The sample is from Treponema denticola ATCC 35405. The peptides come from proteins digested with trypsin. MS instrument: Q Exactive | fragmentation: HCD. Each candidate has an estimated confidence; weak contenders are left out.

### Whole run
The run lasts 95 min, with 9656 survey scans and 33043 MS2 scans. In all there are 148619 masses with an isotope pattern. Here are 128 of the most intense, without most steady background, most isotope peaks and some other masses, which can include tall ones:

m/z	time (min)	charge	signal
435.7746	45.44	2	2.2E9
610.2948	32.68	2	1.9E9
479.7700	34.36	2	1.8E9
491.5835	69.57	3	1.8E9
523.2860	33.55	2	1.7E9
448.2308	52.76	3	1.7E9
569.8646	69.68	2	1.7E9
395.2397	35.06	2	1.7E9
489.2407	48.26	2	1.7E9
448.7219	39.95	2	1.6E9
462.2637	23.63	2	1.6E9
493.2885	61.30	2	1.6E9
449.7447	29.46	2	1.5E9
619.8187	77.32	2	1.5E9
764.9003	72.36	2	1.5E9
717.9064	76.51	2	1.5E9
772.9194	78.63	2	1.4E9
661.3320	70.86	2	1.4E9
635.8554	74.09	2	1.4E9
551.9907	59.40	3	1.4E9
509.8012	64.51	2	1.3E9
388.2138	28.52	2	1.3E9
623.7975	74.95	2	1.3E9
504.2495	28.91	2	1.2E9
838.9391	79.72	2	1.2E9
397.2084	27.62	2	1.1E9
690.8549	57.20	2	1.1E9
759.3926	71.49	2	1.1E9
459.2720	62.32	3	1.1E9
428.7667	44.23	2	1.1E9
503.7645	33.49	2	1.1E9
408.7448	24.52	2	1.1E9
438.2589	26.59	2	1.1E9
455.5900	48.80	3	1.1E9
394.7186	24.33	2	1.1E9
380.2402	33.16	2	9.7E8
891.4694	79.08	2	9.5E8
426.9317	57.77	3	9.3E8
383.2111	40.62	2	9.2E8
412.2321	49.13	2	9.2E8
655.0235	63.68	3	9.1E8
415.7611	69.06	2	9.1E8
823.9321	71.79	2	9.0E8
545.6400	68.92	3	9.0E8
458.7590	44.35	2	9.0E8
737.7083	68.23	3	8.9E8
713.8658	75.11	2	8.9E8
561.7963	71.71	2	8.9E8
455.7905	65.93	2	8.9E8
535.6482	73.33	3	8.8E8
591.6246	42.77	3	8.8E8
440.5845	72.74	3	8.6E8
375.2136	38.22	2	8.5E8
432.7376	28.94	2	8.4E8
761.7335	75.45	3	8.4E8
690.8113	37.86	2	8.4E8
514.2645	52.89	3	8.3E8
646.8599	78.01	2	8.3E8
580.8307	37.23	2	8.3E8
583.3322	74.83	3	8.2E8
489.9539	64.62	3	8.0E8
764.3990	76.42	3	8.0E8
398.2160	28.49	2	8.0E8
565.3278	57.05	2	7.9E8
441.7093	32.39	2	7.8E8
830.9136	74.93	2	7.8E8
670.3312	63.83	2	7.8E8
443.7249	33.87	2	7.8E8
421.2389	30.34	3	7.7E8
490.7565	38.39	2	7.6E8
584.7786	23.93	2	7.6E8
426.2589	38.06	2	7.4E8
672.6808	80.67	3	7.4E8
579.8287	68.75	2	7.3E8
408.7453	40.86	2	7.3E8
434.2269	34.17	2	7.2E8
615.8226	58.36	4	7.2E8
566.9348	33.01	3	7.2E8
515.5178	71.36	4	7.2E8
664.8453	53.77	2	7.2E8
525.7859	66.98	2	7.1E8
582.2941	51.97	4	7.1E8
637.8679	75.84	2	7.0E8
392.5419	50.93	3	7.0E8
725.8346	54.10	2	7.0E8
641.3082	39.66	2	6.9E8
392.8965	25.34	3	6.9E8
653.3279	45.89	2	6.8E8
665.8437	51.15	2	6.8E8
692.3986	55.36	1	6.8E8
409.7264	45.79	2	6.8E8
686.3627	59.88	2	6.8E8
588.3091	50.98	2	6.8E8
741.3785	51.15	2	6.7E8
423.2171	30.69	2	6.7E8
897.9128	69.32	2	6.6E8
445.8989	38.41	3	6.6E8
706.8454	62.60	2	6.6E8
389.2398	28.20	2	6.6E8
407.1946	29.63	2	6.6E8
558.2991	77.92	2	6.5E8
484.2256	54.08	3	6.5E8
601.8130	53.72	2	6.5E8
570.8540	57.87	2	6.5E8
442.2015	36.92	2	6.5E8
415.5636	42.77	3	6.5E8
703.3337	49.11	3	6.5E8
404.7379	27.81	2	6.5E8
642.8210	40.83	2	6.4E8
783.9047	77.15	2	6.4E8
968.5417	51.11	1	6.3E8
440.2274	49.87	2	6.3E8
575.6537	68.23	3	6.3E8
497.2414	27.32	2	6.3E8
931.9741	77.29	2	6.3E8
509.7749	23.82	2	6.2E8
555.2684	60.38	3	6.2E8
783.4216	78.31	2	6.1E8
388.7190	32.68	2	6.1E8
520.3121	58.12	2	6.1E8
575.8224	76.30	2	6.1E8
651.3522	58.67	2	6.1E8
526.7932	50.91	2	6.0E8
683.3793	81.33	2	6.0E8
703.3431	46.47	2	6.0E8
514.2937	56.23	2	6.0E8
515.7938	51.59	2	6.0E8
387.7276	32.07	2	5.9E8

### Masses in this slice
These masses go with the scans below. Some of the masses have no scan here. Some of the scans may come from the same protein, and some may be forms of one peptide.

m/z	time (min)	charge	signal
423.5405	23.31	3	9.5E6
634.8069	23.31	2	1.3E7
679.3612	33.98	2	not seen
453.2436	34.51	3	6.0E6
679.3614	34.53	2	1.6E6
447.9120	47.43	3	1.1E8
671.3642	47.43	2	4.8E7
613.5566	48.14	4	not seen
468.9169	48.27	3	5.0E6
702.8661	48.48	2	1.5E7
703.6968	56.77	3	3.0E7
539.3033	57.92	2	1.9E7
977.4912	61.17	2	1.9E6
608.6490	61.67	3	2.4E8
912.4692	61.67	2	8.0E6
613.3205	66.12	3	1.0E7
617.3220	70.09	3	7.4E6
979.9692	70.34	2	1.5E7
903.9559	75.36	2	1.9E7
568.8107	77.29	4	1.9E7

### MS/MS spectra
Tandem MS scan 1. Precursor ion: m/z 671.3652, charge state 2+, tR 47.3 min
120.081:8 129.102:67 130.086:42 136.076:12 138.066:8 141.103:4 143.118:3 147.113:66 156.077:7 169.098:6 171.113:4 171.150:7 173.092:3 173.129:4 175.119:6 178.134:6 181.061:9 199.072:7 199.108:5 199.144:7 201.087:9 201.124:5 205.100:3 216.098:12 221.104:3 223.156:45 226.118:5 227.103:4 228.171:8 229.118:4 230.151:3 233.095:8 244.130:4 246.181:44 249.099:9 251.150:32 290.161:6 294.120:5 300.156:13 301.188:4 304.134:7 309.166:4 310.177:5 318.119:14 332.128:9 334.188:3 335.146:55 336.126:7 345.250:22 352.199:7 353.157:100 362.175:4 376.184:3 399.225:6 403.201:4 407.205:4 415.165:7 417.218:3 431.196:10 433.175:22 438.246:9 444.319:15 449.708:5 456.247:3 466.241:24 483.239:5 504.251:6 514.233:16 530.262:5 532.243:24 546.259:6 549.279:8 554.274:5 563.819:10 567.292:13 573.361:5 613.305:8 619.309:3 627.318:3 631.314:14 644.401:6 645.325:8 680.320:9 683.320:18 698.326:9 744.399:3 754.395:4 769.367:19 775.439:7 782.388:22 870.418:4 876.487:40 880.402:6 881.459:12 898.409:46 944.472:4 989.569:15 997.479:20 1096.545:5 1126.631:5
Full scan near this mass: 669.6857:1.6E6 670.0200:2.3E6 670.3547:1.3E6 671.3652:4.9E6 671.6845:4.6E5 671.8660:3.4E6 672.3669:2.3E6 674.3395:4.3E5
Peptide candidates:
1) SQHITMAEVVVK (99%)
Source protein: methylaspartate ammonia-lyase (TDE_2235, Q73KI3)
Assigned peaks: y1-H2O = 129.102; y1-NH3 = 130.086; y1 = 147.113; VV-CO internal = 171.150; AE-CO internal = 173.092; b2-NH3 = 199.072; VV internal = 199.144; AE internal = 201.087; EV-CO internal = 201.124; TM-CO internal = 205.100; b2 = 216.098; HI-CO internal = 223.156; y2-H2O = 228.171; EV internal = 229.118; TM internal = 233.095; y2 = 246.181; HI internal = 251.150; AEV internal = 300.156; TMA internal = 304.134; MAE internal = 332.128; HIT-H2O internal = 334.188; b3-H2O = 335.146; y3 = 345.250; HIT internal = 352.199; b3 = 353.157; b7-H2O 2+ = 376.184; AEVV internal = 399.225; ITMA internal = 417.218; MAEV internal = 431.196; TMAE internal = 433.175; a4 = 438.246; y4 = 444.319; b8 2+ = 449.708; b4 = 466.241; HITM internal = 483.239; b5-H2O = 549.279; y10 2+ = 563.819; b5 = 567.292; y5 = 573.361; y6 = 644.401; b6-H2O = 680.320; b6 = 698.326; b7 = 769.367; y7 = 775.439; a8 = 870.418; y8 = 876.487; b8-H2O = 880.402; b8 = 898.409; y9 = 989.569; b9 = 997.479; b10 = 1096.545; y10 = 1126.631

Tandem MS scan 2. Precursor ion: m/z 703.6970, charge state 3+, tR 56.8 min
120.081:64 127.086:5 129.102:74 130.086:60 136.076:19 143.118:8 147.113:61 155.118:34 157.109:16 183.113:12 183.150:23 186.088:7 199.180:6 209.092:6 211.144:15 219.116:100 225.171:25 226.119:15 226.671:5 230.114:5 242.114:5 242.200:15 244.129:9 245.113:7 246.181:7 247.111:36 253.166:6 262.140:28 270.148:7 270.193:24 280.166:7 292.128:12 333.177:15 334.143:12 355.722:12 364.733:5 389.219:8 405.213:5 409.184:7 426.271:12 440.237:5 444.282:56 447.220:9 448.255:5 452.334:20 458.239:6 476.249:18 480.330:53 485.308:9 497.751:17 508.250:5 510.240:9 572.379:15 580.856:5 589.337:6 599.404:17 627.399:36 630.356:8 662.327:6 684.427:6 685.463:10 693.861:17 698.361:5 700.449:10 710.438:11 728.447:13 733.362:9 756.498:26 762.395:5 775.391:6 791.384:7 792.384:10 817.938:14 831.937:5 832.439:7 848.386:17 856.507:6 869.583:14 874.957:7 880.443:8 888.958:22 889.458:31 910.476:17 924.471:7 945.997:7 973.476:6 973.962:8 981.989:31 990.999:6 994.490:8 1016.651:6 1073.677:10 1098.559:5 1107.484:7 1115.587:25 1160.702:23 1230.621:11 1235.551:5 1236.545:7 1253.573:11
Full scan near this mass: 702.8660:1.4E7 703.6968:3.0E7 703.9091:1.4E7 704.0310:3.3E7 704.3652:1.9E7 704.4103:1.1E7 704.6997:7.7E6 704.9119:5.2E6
Peptide candidates:
1) RIPIFTQSGDDRYLNADK (99%)
Source protein: methylaspartate ammonia-lyase (TDE_2235, Q73KI3)
Assigned peaks: immonium F = 120.081; b2-NH3 2+ = 127.086; y1-H2O = 129.102; y1-NH3 = 130.086; immonium Y = 136.076; y1 = 147.113; IP-CO internal = 183.150; NA internal = 186.088; IP internal = 211.144; TQ internal = 230.114; a2 = 242.200; y2-H2O = 244.129; y2-NH3 = 245.113; b2-NH3 = 253.166; y2 = 262.140; b2 = 270.193; y3 = 333.177; b6-H2O 2+ = 355.722; y7 2+ = 440.237; y4 = 447.220; a4 = 452.334; b4 = 480.330; y8 2+ = 497.751; a5 = 599.404; b5 = 627.399; b12 2+ = 693.861; a6 = 700.449; b6-H2O = 710.438; b6 = 728.447; b13 2+ = 775.391; b14 2+ = 831.937; b14 2+ iso1 = 832.439; b7 = 856.507; b15-NH3 2+ = 880.443; b15 2+ = 888.958; b15 2+ iso1 = 889.458; b16 2+ = 924.471; b17-NH3 2+ = 973.476; b17 2+ = 981.989; y8 = 994.490; b10-NH3 = 1098.559; b10 = 1115.587; b11 = 1230.621; y11-NH3 = 1236.545; y11 = 1253.573
Another precursor seems to contribute: M(+15.99)VSGFIALKPTVK, charge 2, m/z 703.91; its peaks: y2 = 246.181; b2 = 247.111; b3 = 334.143; y4 = 444.282; y5 = 572.379; y6 = 685.463; y7 = 756.498; y8 = 869.583; y9 = 1016.651; y10 = 1073.677; y11 = 1160.702

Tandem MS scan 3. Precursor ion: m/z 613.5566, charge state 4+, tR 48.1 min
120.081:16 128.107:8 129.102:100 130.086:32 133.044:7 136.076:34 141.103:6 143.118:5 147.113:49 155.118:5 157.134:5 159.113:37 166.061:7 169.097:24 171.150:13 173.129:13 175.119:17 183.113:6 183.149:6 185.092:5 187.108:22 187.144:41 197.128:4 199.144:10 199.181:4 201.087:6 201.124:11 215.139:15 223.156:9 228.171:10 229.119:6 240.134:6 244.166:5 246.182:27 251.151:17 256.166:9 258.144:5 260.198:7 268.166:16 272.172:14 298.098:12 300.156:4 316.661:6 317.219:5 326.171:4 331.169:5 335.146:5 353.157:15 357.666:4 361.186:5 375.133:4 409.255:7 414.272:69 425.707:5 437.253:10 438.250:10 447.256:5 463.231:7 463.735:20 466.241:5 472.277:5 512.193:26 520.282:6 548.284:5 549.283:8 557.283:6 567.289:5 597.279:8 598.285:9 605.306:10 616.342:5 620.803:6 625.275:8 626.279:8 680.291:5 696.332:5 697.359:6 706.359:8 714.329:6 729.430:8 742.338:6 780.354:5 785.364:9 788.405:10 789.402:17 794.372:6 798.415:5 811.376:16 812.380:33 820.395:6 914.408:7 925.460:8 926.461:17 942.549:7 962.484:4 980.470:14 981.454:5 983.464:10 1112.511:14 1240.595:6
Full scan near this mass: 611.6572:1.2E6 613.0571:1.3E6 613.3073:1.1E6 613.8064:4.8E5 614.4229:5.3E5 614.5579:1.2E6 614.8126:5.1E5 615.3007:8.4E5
Compared with scan 1, this peptide measures about 1109.48 Da heavier. Recurring here: that scan's b3, b4, b5 and y1.
Peptide candidates:
1) SQHITM(+15.99)AEVVVKEYNTGC(+57.02)QIK (99%)
Source protein: methylaspartate ammonia-lyase (TDE_2235, Q73KI3)
Assigned peaks: y1-H2O = 129.102; y1-NH3 = 130.086; immonium C(cam) = 133.044; immonium Y = 136.076; y1 = 147.113; y2 = 260.198; AEV internal = 300.156; b3-H2O = 335.146; b3 = 353.157; b6 2+ = 357.666; b4 = 466.241; y4 = 548.284; b5-H2O = 549.283; b5 = 567.289; y5 = 605.306; y10 2+ = 620.803; y6 = 706.359; b6 = 714.329; b7 = 785.364; y7 = 820.395; b8 = 914.408; y8 = 983.464; y9 = 1112.511; y10 = 1240.595

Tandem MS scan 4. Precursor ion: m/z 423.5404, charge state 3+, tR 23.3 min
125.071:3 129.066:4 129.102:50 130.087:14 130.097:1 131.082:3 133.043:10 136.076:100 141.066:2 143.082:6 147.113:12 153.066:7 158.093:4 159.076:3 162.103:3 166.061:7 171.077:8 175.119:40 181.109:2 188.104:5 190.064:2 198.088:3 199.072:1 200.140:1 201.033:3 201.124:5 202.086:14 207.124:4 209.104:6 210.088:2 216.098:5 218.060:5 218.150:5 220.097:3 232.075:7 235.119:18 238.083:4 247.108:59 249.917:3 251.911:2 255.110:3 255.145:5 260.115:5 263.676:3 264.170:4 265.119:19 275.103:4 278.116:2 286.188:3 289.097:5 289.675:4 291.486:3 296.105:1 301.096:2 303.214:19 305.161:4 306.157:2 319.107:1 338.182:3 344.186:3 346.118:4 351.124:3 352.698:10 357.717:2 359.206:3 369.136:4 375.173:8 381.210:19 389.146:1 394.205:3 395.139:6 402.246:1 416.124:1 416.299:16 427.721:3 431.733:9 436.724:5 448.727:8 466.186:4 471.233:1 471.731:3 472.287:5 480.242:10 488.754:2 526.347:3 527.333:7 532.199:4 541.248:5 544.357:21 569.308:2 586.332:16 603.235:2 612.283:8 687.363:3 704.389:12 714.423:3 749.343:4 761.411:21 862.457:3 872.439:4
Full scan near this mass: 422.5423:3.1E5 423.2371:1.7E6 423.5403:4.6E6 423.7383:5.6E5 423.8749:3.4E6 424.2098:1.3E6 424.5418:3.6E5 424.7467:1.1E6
Peptide candidates:
1) EYNTGC(+57.02)QIKR (99%)
Source protein: methylaspartate ammonia-lyase (TDE_2235, Q73KI3)
Assigned peaks: TG-CO internal = 131.082; immonium C(cam) = 133.043; immonium Y = 136.076; TG-H2O internal = 141.066; y1-NH3 = 158.093; TG internal = 159.076; y1 = 175.119; NT-CO internal = 188.104; GC(+57.02)-CO internal = 190.064; NT-H2O internal = 198.088; y3-NH3 2+ = 200.140; NT internal = 216.098; GC(+57.02) internal = 218.060; y4-NH3 2+ = 264.170; a2 = 265.119; b2-H2O = 275.103; YN internal = 278.116; y2-NH3 = 286.188; C(+57.02)Q internal = 289.097; TGC(+57.02)-H2O internal = 301.096; y2 = 303.214; TGC(+57.02) internal = 319.107; y5-NH3 2+ = 344.186; GC(+57.02)Q internal = 346.118; y5 2+ = 352.698; y6 2+ = 381.210; b3-H2O = 389.146; y3 = 416.299; y7 2+ = 431.733; y8-NH3 2+ = 480.242; y8 2+ = 488.754; y4-H2O = 526.347; y4-NH3 = 527.333; y4 = 544.357; y5-NH3 = 687.363; y5 = 704.389; y6 = 761.411; y7 = 862.457
Another precursor seems to contribute: MKNLSPR, charge 2, m/z 423.24; its peaks: y3 = 359.206; y4 = 472.287; y5 = 586.332; y6 = 714.423

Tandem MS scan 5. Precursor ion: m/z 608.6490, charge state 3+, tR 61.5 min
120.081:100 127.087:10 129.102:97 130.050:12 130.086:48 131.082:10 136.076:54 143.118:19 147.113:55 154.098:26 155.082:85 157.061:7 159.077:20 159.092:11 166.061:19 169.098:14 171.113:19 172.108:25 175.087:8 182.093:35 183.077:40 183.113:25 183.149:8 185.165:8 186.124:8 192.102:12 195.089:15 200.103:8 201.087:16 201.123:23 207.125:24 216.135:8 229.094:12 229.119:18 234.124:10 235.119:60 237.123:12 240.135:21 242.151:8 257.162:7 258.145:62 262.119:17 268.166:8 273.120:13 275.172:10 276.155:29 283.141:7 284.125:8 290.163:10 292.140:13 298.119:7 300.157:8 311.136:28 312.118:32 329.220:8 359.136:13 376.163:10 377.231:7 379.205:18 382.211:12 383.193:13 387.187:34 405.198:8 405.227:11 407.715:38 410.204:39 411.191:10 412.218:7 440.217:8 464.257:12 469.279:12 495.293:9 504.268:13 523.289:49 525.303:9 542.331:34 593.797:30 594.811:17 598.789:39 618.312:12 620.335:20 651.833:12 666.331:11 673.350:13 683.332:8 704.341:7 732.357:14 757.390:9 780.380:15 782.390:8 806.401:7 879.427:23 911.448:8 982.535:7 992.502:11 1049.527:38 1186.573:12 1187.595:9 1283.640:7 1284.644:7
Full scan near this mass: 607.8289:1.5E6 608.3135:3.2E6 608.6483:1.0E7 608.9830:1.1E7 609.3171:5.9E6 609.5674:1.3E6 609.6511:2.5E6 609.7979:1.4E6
Peptide candidates:
1) QAEVLPHGLFNNVEEK (99%)
Source protein: methylaspartate ammonia-lyase (TDE_2235, Q73KI3)
Assigned peaks: immonium F = 120.081; y1-H2O = 129.102; y1-NH3 = 130.086; GL-CO internal = 143.118; y1 = 147.113; GL internal = 171.113; a2 = 172.108; b2-H2O = 182.093; b2-NH3 = 183.077; HG internal = 195.089; b2 = 200.103; AE internal = 201.087; EV-CO internal = 201.123; PH-CO internal = 207.125; NN internal = 229.094; EV internal = 229.119; FN-CO internal = 234.124; PH internal = 235.119; y2-H2O = 258.145; FN internal = 262.119; y2 = 276.155; PHG internal = 292.140; AEV internal = 300.157; b3-H2O = 311.136; b3-NH3 = 312.118; FNN internal = 376.163; b7-H2O 2+ = 379.205; y3-H2O = 387.187; y3 = 405.198; LPHG internal = 405.227; b8-H2O 2+ = 407.715; b4-H2O = 410.204; b4-NH3 = 411.191; y7 2+ = 440.217; b9-H2O 2+ = 464.257; y4 = 504.268; b5-H2O = 523.289; y10 2+ = 593.797; b11-H2O 2+ = 594.811; y5 = 618.312; b6-H2O = 620.335; b12-H2O 2+ = 651.833; y6 = 732.357; b7-H2O = 757.390; y7 = 879.427; y8 = 992.502; y9 = 1049.527; y10 = 1186.573; y11 = 1283.640; y11 iso1 = 1284.644

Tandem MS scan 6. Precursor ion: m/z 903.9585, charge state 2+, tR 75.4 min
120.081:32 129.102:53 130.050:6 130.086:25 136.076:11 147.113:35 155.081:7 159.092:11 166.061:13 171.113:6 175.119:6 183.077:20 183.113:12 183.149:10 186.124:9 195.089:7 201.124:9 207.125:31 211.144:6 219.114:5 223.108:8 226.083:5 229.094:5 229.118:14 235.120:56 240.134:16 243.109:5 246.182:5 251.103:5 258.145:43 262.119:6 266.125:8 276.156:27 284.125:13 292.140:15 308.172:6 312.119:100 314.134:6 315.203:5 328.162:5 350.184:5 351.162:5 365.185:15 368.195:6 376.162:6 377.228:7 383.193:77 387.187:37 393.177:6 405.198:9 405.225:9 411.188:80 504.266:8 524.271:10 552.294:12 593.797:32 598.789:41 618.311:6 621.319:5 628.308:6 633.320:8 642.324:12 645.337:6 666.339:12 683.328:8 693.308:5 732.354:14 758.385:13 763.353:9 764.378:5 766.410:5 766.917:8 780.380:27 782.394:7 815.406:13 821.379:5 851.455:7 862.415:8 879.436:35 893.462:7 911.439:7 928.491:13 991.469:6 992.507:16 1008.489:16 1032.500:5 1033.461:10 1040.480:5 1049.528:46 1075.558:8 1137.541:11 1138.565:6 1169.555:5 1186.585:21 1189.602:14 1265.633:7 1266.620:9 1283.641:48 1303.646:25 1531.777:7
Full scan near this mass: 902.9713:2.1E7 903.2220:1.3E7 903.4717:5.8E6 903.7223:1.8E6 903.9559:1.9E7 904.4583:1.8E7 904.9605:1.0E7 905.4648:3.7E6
Relative to scan 5, this peptide measures about 17.02 Da lighter. Recurring here: that scan's y4, y5, y6, y8, y9, y10, y10 2+ and y11. Moved by the same mass: scan 5's b2 to 183.077.
Peptide candidates:
1) (-17.03)-QAEVLPHGLFNNVEEK (99%)
Source protein: methylaspartate ammonia-lyase (TDE_2235, Q73KI3)
Assigned peaks: immonium F = 120.081; y1-H2O = 129.102; y1-NH3 = 130.086; y1 = 147.113; a2 = 155.081; GL internal = 171.113; b2 = 183.077; LP-CO internal = 183.149; HG internal = 195.089; EV-CO internal = 201.124; PH-CO internal = 207.125; LP internal = 211.144; NN internal = 229.094; EV internal = 229.118; PH internal = 235.120; y2-H2O = 258.145; FN internal = 262.119; y2 = 276.156; a3 = 284.125; PHG internal = 292.140; HGL internal = 308.172; b3 = 312.119; NNV internal = 328.162; FNN internal = 376.162; a4 = 383.193; y3-H2O = 387.187; b4-H2O = 393.177; y3 = 405.198; LPHG internal = 405.225; b4 = 411.188; y4 = 504.266; b5 = 524.271; PHGLF internal = 552.294; y10 2+ = 593.797; y5 = 618.311; b6 = 621.319; y11-H2O 2+ = 633.320; y11 2+ = 642.324; PHGLFN internal = 666.339; y6 = 732.354; b7 = 758.385; b8 = 815.406; b9 = 928.491; y8 = 992.507; y9-NH3 = 1032.500; y9 = 1049.528; b10 = 1075.558; y10-NH3 = 1169.555; y10 = 1186.585; b11 = 1189.602; y11-H2O = 1265.633; y11-NH3 = 1266.620; y11 = 1283.641; b12 = 1303.646

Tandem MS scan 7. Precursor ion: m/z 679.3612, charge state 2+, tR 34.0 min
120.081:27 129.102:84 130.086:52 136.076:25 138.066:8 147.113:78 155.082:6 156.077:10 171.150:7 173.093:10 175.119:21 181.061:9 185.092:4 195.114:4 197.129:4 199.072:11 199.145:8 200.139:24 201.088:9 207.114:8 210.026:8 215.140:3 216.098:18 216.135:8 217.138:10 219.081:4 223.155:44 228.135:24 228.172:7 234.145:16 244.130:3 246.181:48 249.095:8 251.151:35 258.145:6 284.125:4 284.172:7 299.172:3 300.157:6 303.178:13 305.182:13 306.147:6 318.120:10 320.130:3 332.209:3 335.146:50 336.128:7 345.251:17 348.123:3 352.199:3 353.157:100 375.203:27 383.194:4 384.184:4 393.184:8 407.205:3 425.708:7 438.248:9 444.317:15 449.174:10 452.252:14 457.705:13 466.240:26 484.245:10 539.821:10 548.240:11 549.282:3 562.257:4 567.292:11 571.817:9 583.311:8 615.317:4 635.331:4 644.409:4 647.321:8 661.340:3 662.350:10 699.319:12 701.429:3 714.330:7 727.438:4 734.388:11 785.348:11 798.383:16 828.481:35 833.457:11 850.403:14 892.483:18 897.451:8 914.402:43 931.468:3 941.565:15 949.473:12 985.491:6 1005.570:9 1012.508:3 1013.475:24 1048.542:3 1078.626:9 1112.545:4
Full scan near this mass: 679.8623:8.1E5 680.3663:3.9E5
Relative to scan 1, this peptide measures about 15.99 Da heavier. Recurring here: scan 1's b3, b4, b5, y1, y2, y3, y4 and y6. Moved by the same mass, divided by the ion's charge: that scan's b6 to 714.330, b7 to 785.348, b8 to 914.402, b8 2+ to 457.705, b9 to 1013.475.
Peptide candidates:
1) SQHITM(+15.99)AEVVVK (99%)
Source protein: methylaspartate ammonia-lyase (TDE_2235, Q73KI3)
Assigned peaks: y1-H2O = 129.102; y1-NH3 = 130.086; y1 = 147.113; VV-CO internal = 171.150; AE-CO internal = 173.093; IT-H2O internal = 197.129; b2-NH3 = 199.072; VV internal = 199.145; AE internal = 201.088; IT internal = 215.140; b2 = 216.098; M(+15.99)A internal = 219.081; HI-CO internal = 223.155; y2-H2O = 228.172; y2 = 246.181; HI internal = 251.151; AEV internal = 300.157; TM(+15.99)A internal = 320.130; b3-H2O = 335.146; b3-NH3 = 336.128; y3 = 345.251; M(+15.99)AE internal = 348.123; HIT internal = 352.199; b3 = 353.157; b7-H2O 2+ = 384.184; b7 2+ = 393.184; a4 = 438.248; y4 = 444.317; b8 2+ = 457.705; b4 = 466.240; y10-CH4SO 2+ = 539.821; b5-H2O = 549.282; b5 = 567.292; y10 2+ = 571.817; y6 = 644.409; b6 = 714.330; y7-CH4SO = 727.438; b7 = 785.348; y8-CH4SO = 828.481; b8-CH4SO = 850.403; y8 = 892.483; b8 = 914.402; y9-CH4SO = 941.565; b9-CH4SO = 949.473; y9 = 1005.570; b9 = 1013.475; b10-CH4SO = 1048.542; y10-CH4SO = 1078.626; b10 = 1112.545

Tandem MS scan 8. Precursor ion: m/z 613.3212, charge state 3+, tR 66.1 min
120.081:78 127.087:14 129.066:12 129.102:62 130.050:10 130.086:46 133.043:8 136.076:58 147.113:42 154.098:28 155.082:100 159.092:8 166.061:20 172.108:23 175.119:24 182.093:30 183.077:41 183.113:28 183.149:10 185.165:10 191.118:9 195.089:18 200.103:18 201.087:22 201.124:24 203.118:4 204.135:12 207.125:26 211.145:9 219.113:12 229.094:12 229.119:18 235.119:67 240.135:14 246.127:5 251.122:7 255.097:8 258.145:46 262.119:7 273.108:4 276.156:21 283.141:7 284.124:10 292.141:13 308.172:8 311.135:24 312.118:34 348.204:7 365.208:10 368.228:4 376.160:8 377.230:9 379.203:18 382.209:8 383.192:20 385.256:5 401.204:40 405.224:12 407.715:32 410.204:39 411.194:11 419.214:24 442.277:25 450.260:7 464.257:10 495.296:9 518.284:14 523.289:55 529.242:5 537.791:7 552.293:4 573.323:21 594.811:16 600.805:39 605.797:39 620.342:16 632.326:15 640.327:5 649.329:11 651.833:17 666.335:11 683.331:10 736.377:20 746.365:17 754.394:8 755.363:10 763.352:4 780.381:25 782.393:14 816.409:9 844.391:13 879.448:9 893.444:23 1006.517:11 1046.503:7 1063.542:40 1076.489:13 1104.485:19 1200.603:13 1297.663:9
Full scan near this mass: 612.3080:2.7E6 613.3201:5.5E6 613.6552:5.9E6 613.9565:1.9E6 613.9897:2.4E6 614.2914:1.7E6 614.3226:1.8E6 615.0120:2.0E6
Relative to scan 5, this peptide measures about 14.02 Da heavier. The peaks in common include that scan's b2, y1 and y2. Shifted by that mass: that scan's y3 to 419.214, y4 to 518.284, y5 to 632.326, y6 to 746.365, y7 to 893.444.
Peptide candidates:
1) QAEVLPHGLFNNVE(+14.02)EK (90%)
Source protein: methylaspartate ammonia-lyase (TDE_2235, Q73KI3)
Assigned peaks: immonium F = 120.081; y1-H2O = 129.102; y1-NH3 = 130.086; y1 = 147.113; a2 = 172.108; b2-H2O = 182.093; b2-NH3 = 183.077; LP-CO internal = 183.149; HG internal = 195.089; b2 = 200.103; AE internal = 201.087; EV-CO internal = 201.124; PH-CO internal = 207.125; LP internal = 211.145; NN internal = 229.094; EV internal = 229.119; PH internal = 235.119; E(+14.02)E-H2O internal = 255.097; y2-H2O = 258.145; FN internal = 262.119; E(+14.02)E internal = 273.108; y2 = 276.156; PHG internal = 292.141; HGL internal = 308.172; b3-H2O = 311.135; b3-NH3 = 312.118; LPH internal = 348.204; FNN internal = 376.160; b7-H2O 2+ = 379.203; y3-H2O = 401.204; LPHG internal = 405.224; b8-H2O 2+ = 407.715; b4-H2O = 410.204; y3 = 419.214; b9-H2O 2+ = 464.257; y4 = 518.284; b5-H2O = 523.289; b10-H2O 2+ = 537.791; PHGLF internal = 552.293; b11-H2O 2+ = 594.811; y10 2+ = 600.805; b6-H2O = 620.342; y5 = 632.326; y11-H2O 2+ = 640.327; y11 2+ = 649.329; b12-H2O 2+ = 651.833; PHGLFN internal = 666.335; y6 = 746.365; y7 = 893.444; y8 = 1006.517; y9 = 1063.542; y10 = 1200.603; y11 = 1297.663

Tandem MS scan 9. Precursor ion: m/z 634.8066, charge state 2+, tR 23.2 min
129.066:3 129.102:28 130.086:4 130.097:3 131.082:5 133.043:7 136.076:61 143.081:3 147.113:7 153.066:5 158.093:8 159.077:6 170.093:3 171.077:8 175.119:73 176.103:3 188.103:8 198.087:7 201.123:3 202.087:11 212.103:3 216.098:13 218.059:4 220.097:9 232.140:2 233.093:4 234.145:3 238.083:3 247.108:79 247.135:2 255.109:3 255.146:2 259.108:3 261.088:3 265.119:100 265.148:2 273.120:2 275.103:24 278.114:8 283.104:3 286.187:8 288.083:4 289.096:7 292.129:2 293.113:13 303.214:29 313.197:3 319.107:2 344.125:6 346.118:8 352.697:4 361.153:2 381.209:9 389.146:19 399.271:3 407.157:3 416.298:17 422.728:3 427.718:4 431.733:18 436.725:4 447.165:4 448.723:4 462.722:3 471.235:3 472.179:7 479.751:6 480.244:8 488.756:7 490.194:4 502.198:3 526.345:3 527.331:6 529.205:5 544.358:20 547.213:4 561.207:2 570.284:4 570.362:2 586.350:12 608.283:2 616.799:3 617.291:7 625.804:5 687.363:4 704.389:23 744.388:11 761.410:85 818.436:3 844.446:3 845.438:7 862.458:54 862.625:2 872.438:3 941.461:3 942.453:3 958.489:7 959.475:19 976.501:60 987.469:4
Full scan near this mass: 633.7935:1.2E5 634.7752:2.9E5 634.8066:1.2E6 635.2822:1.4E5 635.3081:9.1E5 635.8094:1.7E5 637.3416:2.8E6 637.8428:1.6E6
Same neutral mass as scan 4, at another charge and at about the same time. The peaks in common include scan 4's y4, y5, y5 2+, y6, y6 2+, y7, y7 2+ and y8 2+.
Peptide candidates:
1) EYNTGC(+57.02)QIKR (99%)
Source protein: methylaspartate ammonia-lyase (TDE_2235, Q73KI3)
Assigned peaks: TG-CO internal = 131.082; immonium C(cam) = 133.043; immonium Y = 136.076; y1-NH3 = 158.093; TG internal = 159.077; y1 = 175.119; NT-CO internal = 188.103; NT-H2O internal = 198.087; NT internal = 216.098; GC(+57.02) internal = 218.059; NTG-H2O internal = 255.109; a2 = 265.119; NTG internal = 273.120; b2-H2O = 275.103; YN internal = 278.114; y2-NH3 = 286.187; C(+57.02)Q internal = 289.096; b2 = 293.113; y2 = 303.214; TGC(+57.02) internal = 319.107; GC(+57.02)Q internal = 346.118; y5 2+ = 352.697; y6 2+ = 381.209; b3-H2O = 389.146; y3-NH3 = 399.271; b3 = 407.157; y3 = 416.298; y7-H2O 2+ = 422.728; y7 2+ = 431.733; TGC(+57.02)Q internal = 447.165; y8-H2O 2+ = 479.751; y8-NH3 2+ = 480.244; y8 2+ = 488.756; b4-H2O = 490.194; y4-H2O = 526.345; y4-NH3 = 527.331; y4 = 544.358; b5-H2O = 547.213; y9 2+ = 570.284; parent-H2O 2+ = 625.804; y5-NH3 = 687.363; y5 = 704.389; y6-NH3 = 744.388; y6 = 761.410; y7-H2O = 844.446; y7-NH3 = 845.438; y7 = 862.458; y8-H2O = 958.489; y8-NH3 = 959.475; y8 = 976.501

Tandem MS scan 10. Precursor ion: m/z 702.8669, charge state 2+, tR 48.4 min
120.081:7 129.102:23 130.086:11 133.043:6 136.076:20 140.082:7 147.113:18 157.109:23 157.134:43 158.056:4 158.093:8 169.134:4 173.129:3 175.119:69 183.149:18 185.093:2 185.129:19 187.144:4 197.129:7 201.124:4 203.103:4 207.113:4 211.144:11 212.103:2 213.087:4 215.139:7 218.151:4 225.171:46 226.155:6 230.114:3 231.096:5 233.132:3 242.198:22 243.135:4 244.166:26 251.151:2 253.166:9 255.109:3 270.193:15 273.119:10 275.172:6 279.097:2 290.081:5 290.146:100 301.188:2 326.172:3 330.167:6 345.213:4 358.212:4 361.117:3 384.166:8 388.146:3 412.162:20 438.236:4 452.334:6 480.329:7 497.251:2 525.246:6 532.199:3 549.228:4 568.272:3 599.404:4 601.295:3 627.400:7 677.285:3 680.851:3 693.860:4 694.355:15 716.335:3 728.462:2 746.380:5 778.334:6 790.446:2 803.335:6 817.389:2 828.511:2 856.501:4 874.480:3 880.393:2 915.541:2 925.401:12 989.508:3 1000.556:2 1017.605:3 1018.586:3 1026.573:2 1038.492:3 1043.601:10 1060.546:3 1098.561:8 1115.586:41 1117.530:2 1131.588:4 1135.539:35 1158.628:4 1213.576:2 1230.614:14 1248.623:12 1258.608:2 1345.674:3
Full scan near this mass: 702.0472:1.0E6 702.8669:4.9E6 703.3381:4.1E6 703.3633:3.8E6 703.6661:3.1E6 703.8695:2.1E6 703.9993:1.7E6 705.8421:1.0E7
Compared with scan 2, this peptide measures about 704.35 Da lighter. The peaks in common include scan 2's b2, b4, b5, b7, b10 and b11. Moved by the same mass: scan 2's y8 to 290.146 (y2 here), y11 to 549.228 (y5 here).
Peptide candidates:
1) RIPIFTQSGDDR (99%)
Source protein: methylaspartate ammonia-lyase (TDE_2235, Q73KI3)
Assigned peaks: immonium F = 120.081; y1-H2O = 157.109; y1-NH3 = 158.093; y1 = 175.119; IP-CO internal = 183.149; IP internal = 211.144; TQ-H2O internal = 212.103; TQ internal = 230.114; a2 = 242.198; b2-NH3 = 253.166; b2 = 270.193; y2-NH3 = 273.119; y2 = 290.146; PIF internal = 358.212; y3-NH3 = 388.146; a4 = 452.334; b4 = 480.329; y5-NH3 = 532.199; y5 = 549.228; y10 2+ = 568.272; a5 = 599.404; b5 = 627.400; y6 = 677.285; parent-H2O 2+ = 693.860; parent-NH3 2+ = 694.355; y7 = 778.334; a7 = 828.511; b7 = 856.501; y8 = 925.401; b9 = 1000.556; y9 = 1038.492; b10-NH3 = 1098.561; b10 = 1115.586; y10-H2O = 1117.530; y10 = 1135.539; b11-NH3 = 1213.576; b11 = 1230.614; y11 = 1248.623
Another precursor seems to contribute: AILTEC(+57.02)C(+57.02)EAADKGAC(+57.02)LTPK, charge 3, m/z 703.33; its peaks: y1 = 147.113; b2 = 185.129; y2 = 244.166; y3 = 345.213; y8 = 874.480; y9 = 989.508; y10 = 1060.546; y11 = 1131.588

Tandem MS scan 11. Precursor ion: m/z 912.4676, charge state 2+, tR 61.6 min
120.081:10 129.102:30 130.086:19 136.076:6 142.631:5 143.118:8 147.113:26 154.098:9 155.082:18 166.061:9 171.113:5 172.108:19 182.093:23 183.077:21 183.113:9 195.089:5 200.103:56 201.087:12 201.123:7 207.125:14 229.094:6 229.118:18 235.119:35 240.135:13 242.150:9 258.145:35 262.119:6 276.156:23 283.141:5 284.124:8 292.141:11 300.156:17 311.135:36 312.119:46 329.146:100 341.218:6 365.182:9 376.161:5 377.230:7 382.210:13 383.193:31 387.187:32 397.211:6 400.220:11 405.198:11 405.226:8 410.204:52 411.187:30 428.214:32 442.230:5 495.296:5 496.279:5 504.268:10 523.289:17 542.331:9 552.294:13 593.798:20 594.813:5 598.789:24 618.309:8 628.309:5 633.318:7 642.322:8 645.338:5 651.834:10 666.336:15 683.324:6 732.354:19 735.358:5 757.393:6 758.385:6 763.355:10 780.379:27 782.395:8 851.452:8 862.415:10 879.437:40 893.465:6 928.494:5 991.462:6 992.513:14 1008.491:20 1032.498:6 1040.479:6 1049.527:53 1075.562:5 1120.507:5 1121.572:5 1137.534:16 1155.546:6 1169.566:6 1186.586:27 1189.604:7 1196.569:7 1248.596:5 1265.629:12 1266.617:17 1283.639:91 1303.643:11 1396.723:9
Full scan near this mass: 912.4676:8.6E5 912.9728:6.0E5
The same neutral mass as scan 5, at another charge and at about the same time. Shared peaks include that scan's y4, y5, y6, y8, y9, y10, y10 2+ and y11.
Peptide candidates:
1) QAEVLPHGLFNNVEEK (99%)
Source protein: methylaspartate ammonia-lyase (TDE_2235, Q73KI3)
Assigned peaks: immonium F = 120.081; y1-H2O = 129.102; y1-NH3 = 130.086; GL-CO internal = 143.118; y1 = 147.113; GL internal = 171.113; a2 = 172.108; b2-H2O = 182.093; b2-NH3 = 183.077; HG internal = 195.089; b2 = 200.103; AE internal = 201.087; EV-CO internal = 201.123; PH-CO internal = 207.125; NN internal = 229.094; EV internal = 229.118; PH internal = 235.119; y2-H2O = 258.145; FN internal = 262.119; y2 = 276.156; PHG internal = 292.141; AEV internal = 300.156; b3-H2O = 311.135; b3-NH3 = 312.119; b3 = 329.146; FNN internal = 376.161; y3-H2O = 387.187; a4 = 400.220; y3 = 405.198; LPHG internal = 405.226; b4-H2O = 410.204; b4-NH3 = 411.187; b4 = 428.214; y4 = 504.268; b5-H2O = 523.289; PHGLF internal = 552.294; y10 2+ = 593.798; b11-H2O 2+ = 594.813; y5 = 618.309; y11-H2O 2+ = 633.318; y11 2+ = 642.322; b12-H2O 2+ = 651.834; PHGLFN internal = 666.336; y6 = 732.354; b7-H2O = 757.393; b7-NH3 = 758.385; b9-NH3 = 928.494; y8 = 992.513; y9-NH3 = 1032.498; y9 = 1049.527; b10-NH3 = 1075.562; y10-NH3 = 1169.566; y10 = 1186.586; b11-NH3 = 1189.604; y11-H2O = 1265.629; y11-NH3 = 1266.617; y11 = 1283.639; b12-NH3 = 1303.643; y12 = 1396.723

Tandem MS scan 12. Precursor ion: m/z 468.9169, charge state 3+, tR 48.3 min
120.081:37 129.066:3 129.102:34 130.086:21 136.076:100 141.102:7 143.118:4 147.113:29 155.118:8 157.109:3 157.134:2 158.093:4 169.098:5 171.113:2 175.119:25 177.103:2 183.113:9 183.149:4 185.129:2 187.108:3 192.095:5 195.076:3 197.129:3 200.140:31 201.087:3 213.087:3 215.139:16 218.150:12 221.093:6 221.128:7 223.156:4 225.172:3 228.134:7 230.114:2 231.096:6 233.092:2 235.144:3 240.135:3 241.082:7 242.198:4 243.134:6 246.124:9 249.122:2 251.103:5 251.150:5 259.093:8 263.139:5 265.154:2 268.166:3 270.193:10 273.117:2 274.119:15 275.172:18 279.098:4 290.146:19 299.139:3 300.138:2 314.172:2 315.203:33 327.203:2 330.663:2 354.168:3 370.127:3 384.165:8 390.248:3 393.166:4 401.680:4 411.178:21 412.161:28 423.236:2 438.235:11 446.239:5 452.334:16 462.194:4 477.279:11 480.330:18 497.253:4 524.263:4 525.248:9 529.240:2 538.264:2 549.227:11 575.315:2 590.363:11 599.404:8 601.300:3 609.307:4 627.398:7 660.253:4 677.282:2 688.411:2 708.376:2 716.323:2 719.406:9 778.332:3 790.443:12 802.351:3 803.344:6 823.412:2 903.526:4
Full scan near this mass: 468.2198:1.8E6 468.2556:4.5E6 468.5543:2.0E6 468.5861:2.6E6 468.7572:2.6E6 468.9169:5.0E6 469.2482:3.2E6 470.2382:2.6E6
Same neutral mass as scan 10, in a different charge state and at about the same time. Shared peaks include scan 10's b2, b4, b5, y1, y2, y5, y6 and y7.
Peptide candidates:
1) RIPIFTQSGDDR (90%)
Source protein: methylaspartate ammonia-lyase (TDE_2235, Q73KI3)
Assigned peaks: immonium F = 120.081; y1-H2O = 157.109; y1-NH3 = 158.093; y1 = 175.119; a2 = 242.198; b2 = 270.193; y2-NH3 = 273.117; y2 = 290.146; a4 = 452.334; y4 = 462.194; b4 = 480.330; y5 = 549.227; a5 = 599.404; b5 = 627.398; y6-NH3 = 660.253; y6 = 677.282; y7 = 778.332

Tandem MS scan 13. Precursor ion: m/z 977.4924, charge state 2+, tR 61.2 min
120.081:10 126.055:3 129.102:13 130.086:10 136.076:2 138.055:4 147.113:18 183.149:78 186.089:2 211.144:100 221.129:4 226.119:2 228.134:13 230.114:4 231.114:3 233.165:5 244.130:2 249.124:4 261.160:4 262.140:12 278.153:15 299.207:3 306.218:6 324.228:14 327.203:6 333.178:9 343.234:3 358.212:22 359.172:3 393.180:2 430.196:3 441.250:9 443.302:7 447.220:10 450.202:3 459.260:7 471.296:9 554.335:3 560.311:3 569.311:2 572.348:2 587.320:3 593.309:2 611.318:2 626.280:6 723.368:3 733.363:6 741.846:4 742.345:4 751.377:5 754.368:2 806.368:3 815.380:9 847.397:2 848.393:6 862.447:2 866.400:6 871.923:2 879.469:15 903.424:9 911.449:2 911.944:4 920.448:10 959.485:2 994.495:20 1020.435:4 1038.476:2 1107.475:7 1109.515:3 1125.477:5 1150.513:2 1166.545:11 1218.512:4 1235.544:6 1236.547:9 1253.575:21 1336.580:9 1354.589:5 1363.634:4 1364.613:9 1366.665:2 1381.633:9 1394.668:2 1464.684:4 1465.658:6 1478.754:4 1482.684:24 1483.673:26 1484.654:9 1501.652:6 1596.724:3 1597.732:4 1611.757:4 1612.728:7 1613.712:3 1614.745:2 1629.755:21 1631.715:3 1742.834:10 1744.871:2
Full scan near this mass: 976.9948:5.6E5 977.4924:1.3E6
Peptide candidates:
1) IPIFTQSGDDRYLNADK isolated at M+1 (99%)
Source protein: methylaspartate ammonia-lyase (TDE_2235, Q73KI3)
Assigned peaks: immonium F = 120.081; y1-H2O = 129.102; y1-NH3 = 130.086; immonium Y = 136.076; y1 = 147.113; a2 = 183.149; NA internal = 186.089; b2 = 211.144; FT-CO internal = 221.129; LN internal = 228.134; TQ internal = 230.114; FT-H2O internal = 231.114; IF-CO internal = 233.165; y2-H2O = 244.130; FT internal = 249.124; IF internal = 261.160; y2 = 262.140; b3-H2O = 306.218; b3 = 324.228; y3 = 333.178; PIF internal = 358.212; y4-NH3 = 430.196; a4 = 443.302; y4 = 447.220; PIFT internal = 459.260; b4 = 471.296; b5-H2O = 554.335; b5 = 572.348; PIFTQ internal = 587.320; y6 = 723.368; y13 2+ = 741.846; y13 2+ iso1 = 742.345; y14-H2O 2+ = 806.368; y14 2+ = 815.380; y7-NH3 = 862.447; y15 2+ = 871.923; y7 = 879.469; y16-H2O 2+ = 911.449; y16-H2O 2+ iso1 = 911.944; y16 2+ = 920.448; b9 = 959.485; y8 = 994.495; y9 = 1109.515; y10 = 1166.545; y11-NH3 = 1236.547; y11 = 1253.575; y12-H2O = 1363.634; y12-NH3 = 1364.613; y12 = 1381.633; y13-H2O = 1464.684; y13-NH3 = 1465.658; y13 = 1482.684; y14-NH3 = 1612.728; y14 = 1629.755; y15 = 1742.834

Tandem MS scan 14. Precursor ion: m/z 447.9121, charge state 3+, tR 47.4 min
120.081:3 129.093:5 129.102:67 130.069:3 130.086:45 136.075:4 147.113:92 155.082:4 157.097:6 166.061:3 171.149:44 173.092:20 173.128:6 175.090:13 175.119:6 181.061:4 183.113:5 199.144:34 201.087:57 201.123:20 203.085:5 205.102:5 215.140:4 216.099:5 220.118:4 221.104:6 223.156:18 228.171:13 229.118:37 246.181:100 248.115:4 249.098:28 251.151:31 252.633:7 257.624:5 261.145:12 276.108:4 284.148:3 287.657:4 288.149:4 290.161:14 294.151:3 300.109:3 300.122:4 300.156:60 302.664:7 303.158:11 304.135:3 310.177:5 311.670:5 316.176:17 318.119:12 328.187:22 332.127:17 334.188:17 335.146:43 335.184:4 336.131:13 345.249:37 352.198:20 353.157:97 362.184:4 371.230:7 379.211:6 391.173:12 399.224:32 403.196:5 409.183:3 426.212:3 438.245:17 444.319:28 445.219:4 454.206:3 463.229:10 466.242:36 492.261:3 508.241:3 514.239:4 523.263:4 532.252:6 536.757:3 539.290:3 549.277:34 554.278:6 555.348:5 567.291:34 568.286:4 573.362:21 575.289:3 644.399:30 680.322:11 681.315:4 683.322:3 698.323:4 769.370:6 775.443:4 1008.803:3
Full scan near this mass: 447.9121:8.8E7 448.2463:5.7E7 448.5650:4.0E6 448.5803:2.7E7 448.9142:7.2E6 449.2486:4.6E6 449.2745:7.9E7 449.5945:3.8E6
Same neutral mass as scan 1, in a different charge state and at about the same time. The peaks in common include that scan's b7, y1, y2, y3, y4, y5, y6 and y7.
Peptide candidates:
1) SQHITMAEVVVK (99%)
Source protein: methylaspartate ammonia-lyase (TDE_2235, Q73KI3)
Assigned peaks: y1-H2O = 129.102; y1-NH3 = 130.086; y1 = 147.113; VV-CO internal = 171.149; AE-CO internal = 173.092; y3 2+ = 173.128; MA-CO internal = 175.090; VV internal = 199.144; AE internal = 201.087; EV-CO internal = 201.123; MA internal = 203.085; IT internal = 215.140; b2 = 216.099; HI-CO internal = 223.156; y2-H2O = 228.171; EV internal = 229.118; y2 = 246.181; HI internal = 251.151; b5 2+ = 284.148; AEV internal = 300.156; TMA internal = 304.135; EVV-H2O internal = 310.177; EVV internal = 328.187; MAE internal = 332.127; HIT-H2O internal = 334.188; b3-H2O = 335.146; b3-NH3 = 336.131; y3 = 345.249; HIT internal = 352.198; b3 = 353.157; QHI internal = 379.211; AEVV internal = 399.224; a4 = 438.245; y4 = 444.319; b4 = 466.242; b5-H2O = 549.277; y5-H2O = 555.348; b5 = 567.291; y5 = 573.362; y6 = 644.399; b6-H2O = 680.322; b6 = 698.323; b7 = 769.370; y7 = 775.443

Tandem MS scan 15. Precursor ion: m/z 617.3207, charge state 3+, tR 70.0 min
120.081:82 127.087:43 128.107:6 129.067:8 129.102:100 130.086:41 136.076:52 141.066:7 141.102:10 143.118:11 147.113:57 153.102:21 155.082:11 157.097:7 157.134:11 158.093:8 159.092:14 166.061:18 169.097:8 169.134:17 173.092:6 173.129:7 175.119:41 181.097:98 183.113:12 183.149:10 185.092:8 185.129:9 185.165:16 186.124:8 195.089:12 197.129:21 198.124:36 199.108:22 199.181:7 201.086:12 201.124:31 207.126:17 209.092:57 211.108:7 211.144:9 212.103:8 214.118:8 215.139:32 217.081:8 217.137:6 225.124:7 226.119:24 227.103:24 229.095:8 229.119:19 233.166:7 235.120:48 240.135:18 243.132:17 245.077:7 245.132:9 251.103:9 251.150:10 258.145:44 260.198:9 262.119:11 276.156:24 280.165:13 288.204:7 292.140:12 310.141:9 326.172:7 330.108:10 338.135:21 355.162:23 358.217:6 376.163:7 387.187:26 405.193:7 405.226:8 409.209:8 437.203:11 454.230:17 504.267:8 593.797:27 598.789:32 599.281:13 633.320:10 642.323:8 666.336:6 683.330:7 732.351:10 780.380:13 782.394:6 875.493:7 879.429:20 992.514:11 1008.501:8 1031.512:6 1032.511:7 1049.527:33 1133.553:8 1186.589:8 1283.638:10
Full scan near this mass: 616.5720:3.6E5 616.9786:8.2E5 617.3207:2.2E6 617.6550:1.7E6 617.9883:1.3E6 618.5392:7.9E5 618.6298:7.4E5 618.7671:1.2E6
Relative to scan 5, the neutral mass is about 26.02 Da heavier. The peaks in common include scan 5's y4, y6, y7, y8, y9, y10, y10 2+ and y11. Moved by the same mass: scan 5's b2 to 226.119.
Peptide candidates:
1) (+26.02)-QAEVLPHGLFNNVEEK (90%)
Source protein: methylaspartate ammonia-lyase (TDE_2235, Q73KI3)
Assigned peaks: immonium F = 120.081; a1 = 127.087; y1-H2O = 129.102; y1-NH3 = 130.086; y1 = 147.113; b1 = 155.082; a2 = 198.124; b2-NH3 = 209.092; b2 = 226.119; y2-H2O = 258.145; y2 = 276.156; PHG internal = 292.140; b3-NH3 = 338.135; b3 = 355.162; FNN internal = 376.163; y3-H2O = 387.187; LPHG internal = 405.226; b4-NH3 = 437.203; b4 = 454.230; y4 = 504.267; y10 2+ = 593.797; y11-H2O 2+ = 633.320; y11 2+ = 642.323; PHGLFN internal = 666.336; y6 = 732.351; y7 = 879.429; y8 = 992.514; y9-H2O = 1031.512; y9-NH3 = 1032.511; y9 = 1049.527; y10 = 1186.589; y11 = 1283.638

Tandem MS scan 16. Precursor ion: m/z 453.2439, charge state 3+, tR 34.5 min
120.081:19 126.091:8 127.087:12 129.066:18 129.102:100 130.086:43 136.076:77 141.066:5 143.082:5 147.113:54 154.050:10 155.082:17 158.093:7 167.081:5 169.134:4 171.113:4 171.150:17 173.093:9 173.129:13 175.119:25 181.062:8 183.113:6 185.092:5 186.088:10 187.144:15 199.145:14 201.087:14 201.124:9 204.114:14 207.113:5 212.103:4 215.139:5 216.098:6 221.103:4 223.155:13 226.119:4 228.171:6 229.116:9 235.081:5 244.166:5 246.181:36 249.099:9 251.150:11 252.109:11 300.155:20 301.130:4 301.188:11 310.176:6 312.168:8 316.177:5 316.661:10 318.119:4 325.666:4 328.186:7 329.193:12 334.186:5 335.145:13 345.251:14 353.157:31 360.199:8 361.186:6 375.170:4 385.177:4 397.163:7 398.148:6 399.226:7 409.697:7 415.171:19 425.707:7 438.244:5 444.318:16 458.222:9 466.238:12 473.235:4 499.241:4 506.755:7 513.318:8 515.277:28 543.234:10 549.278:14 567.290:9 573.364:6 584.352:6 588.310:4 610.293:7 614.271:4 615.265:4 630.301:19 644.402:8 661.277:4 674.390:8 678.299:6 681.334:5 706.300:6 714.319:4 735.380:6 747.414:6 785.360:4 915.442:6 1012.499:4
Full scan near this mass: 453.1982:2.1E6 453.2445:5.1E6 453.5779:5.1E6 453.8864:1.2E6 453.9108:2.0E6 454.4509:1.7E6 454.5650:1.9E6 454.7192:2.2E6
The same neutral mass as scan 7, at another charge. The peaks in common include scan 7's b5, b6, b7, y1, y2, y3, y4 and y6.
Peptide candidates:
1) SQHITM(+15.99)AEVVVK (99%)
Source protein: methylaspartate ammonia-lyase (TDE_2235, Q73KI3)
Assigned peaks: y1-H2O = 129.102; y1-NH3 = 130.086; y1 = 147.113; y3 2+ = 173.129; b2 = 216.098; y2-H2O = 228.171; y2 = 246.181; AEV internal = 300.155; EVV-H2O internal = 310.176; EVV internal = 328.186; b3-H2O = 335.145; y3 = 345.251; b3 = 353.157; AEVV internal = 399.226; a4 = 438.244; y4 = 444.318; b4 = 466.238; b5-H2O = 549.278; b5 = 567.290; y5 = 573.364; y6 = 644.402; b6 = 714.319; b7 = 785.360

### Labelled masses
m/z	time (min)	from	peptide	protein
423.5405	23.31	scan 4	EYNTGC(+57.02)QIKR	methylaspartate ammonia-lyase (Q73KI3)
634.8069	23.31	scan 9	EYNTGC(+57.02)QIKR	methylaspartate ammonia-lyase (Q73KI3)
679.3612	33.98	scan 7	SQHITM(+15.99)AEVVVK	methylaspartate ammonia-lyase (Q73KI3)
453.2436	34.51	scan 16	SQHITM(+15.99)AEVVVK	methylaspartate ammonia-lyase (Q73KI3)
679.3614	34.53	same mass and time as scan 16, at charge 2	SQHITM(+15.99)AEVVVK	methylaspartate ammonia-lyase (Q73KI3)
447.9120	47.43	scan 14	SQHITMAEVVVK	methylaspartate ammonia-lyase (Q73KI3)
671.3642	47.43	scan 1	SQHITMAEVVVK	methylaspartate ammonia-lyase (Q73KI3)
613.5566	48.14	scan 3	SQHITM(+15.99)AEVVVKEYNTGC(+57.02)QIK	methylaspartate ammonia-lyase (Q73KI3)
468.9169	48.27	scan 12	RIPIFTQSGDDR	methylaspartate ammonia-lyase (Q73KI3)
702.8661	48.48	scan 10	RIPIFTQSGDDR	methylaspartate ammonia-lyase (Q73KI3)
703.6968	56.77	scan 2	RIPIFTQSGDDRYLNADK	methylaspartate ammonia-lyase (Q73KI3)
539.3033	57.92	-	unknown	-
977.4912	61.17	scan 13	IPIFTQSGDDRYLNADK isolated at M+1	methylaspartate ammonia-lyase (Q73KI3)
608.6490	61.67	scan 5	QAEVLPHGLFNNVEEK	methylaspartate ammonia-lyase (Q73KI3)
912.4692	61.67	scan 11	QAEVLPHGLFNNVEEK	methylaspartate ammonia-lyase (Q73KI3)
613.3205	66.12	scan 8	QAEVLPHGLFNNVE(+14.02)EK	methylaspartate ammonia-lyase (Q73KI3)
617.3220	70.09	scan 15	(+26.02)-QAEVLPHGLFNNVEEK	methylaspartate ammonia-lyase (Q73KI3)
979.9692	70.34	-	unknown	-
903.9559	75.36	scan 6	(-17.03)-QAEVLPHGLFNNVEEK	methylaspartate ammonia-lyase (Q73KI3)
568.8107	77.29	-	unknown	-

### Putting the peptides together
- Scans 1, 2, 3, 4, 5, 6, 7, 8, 9, 10, 11, 12, 13, 14, 15 and 16: 7 peptides of methylaspartate ammonia-lyase (TDE_2235, Q73KI3). These scans cover residues 145-183 and 188-203 of its 412 residues.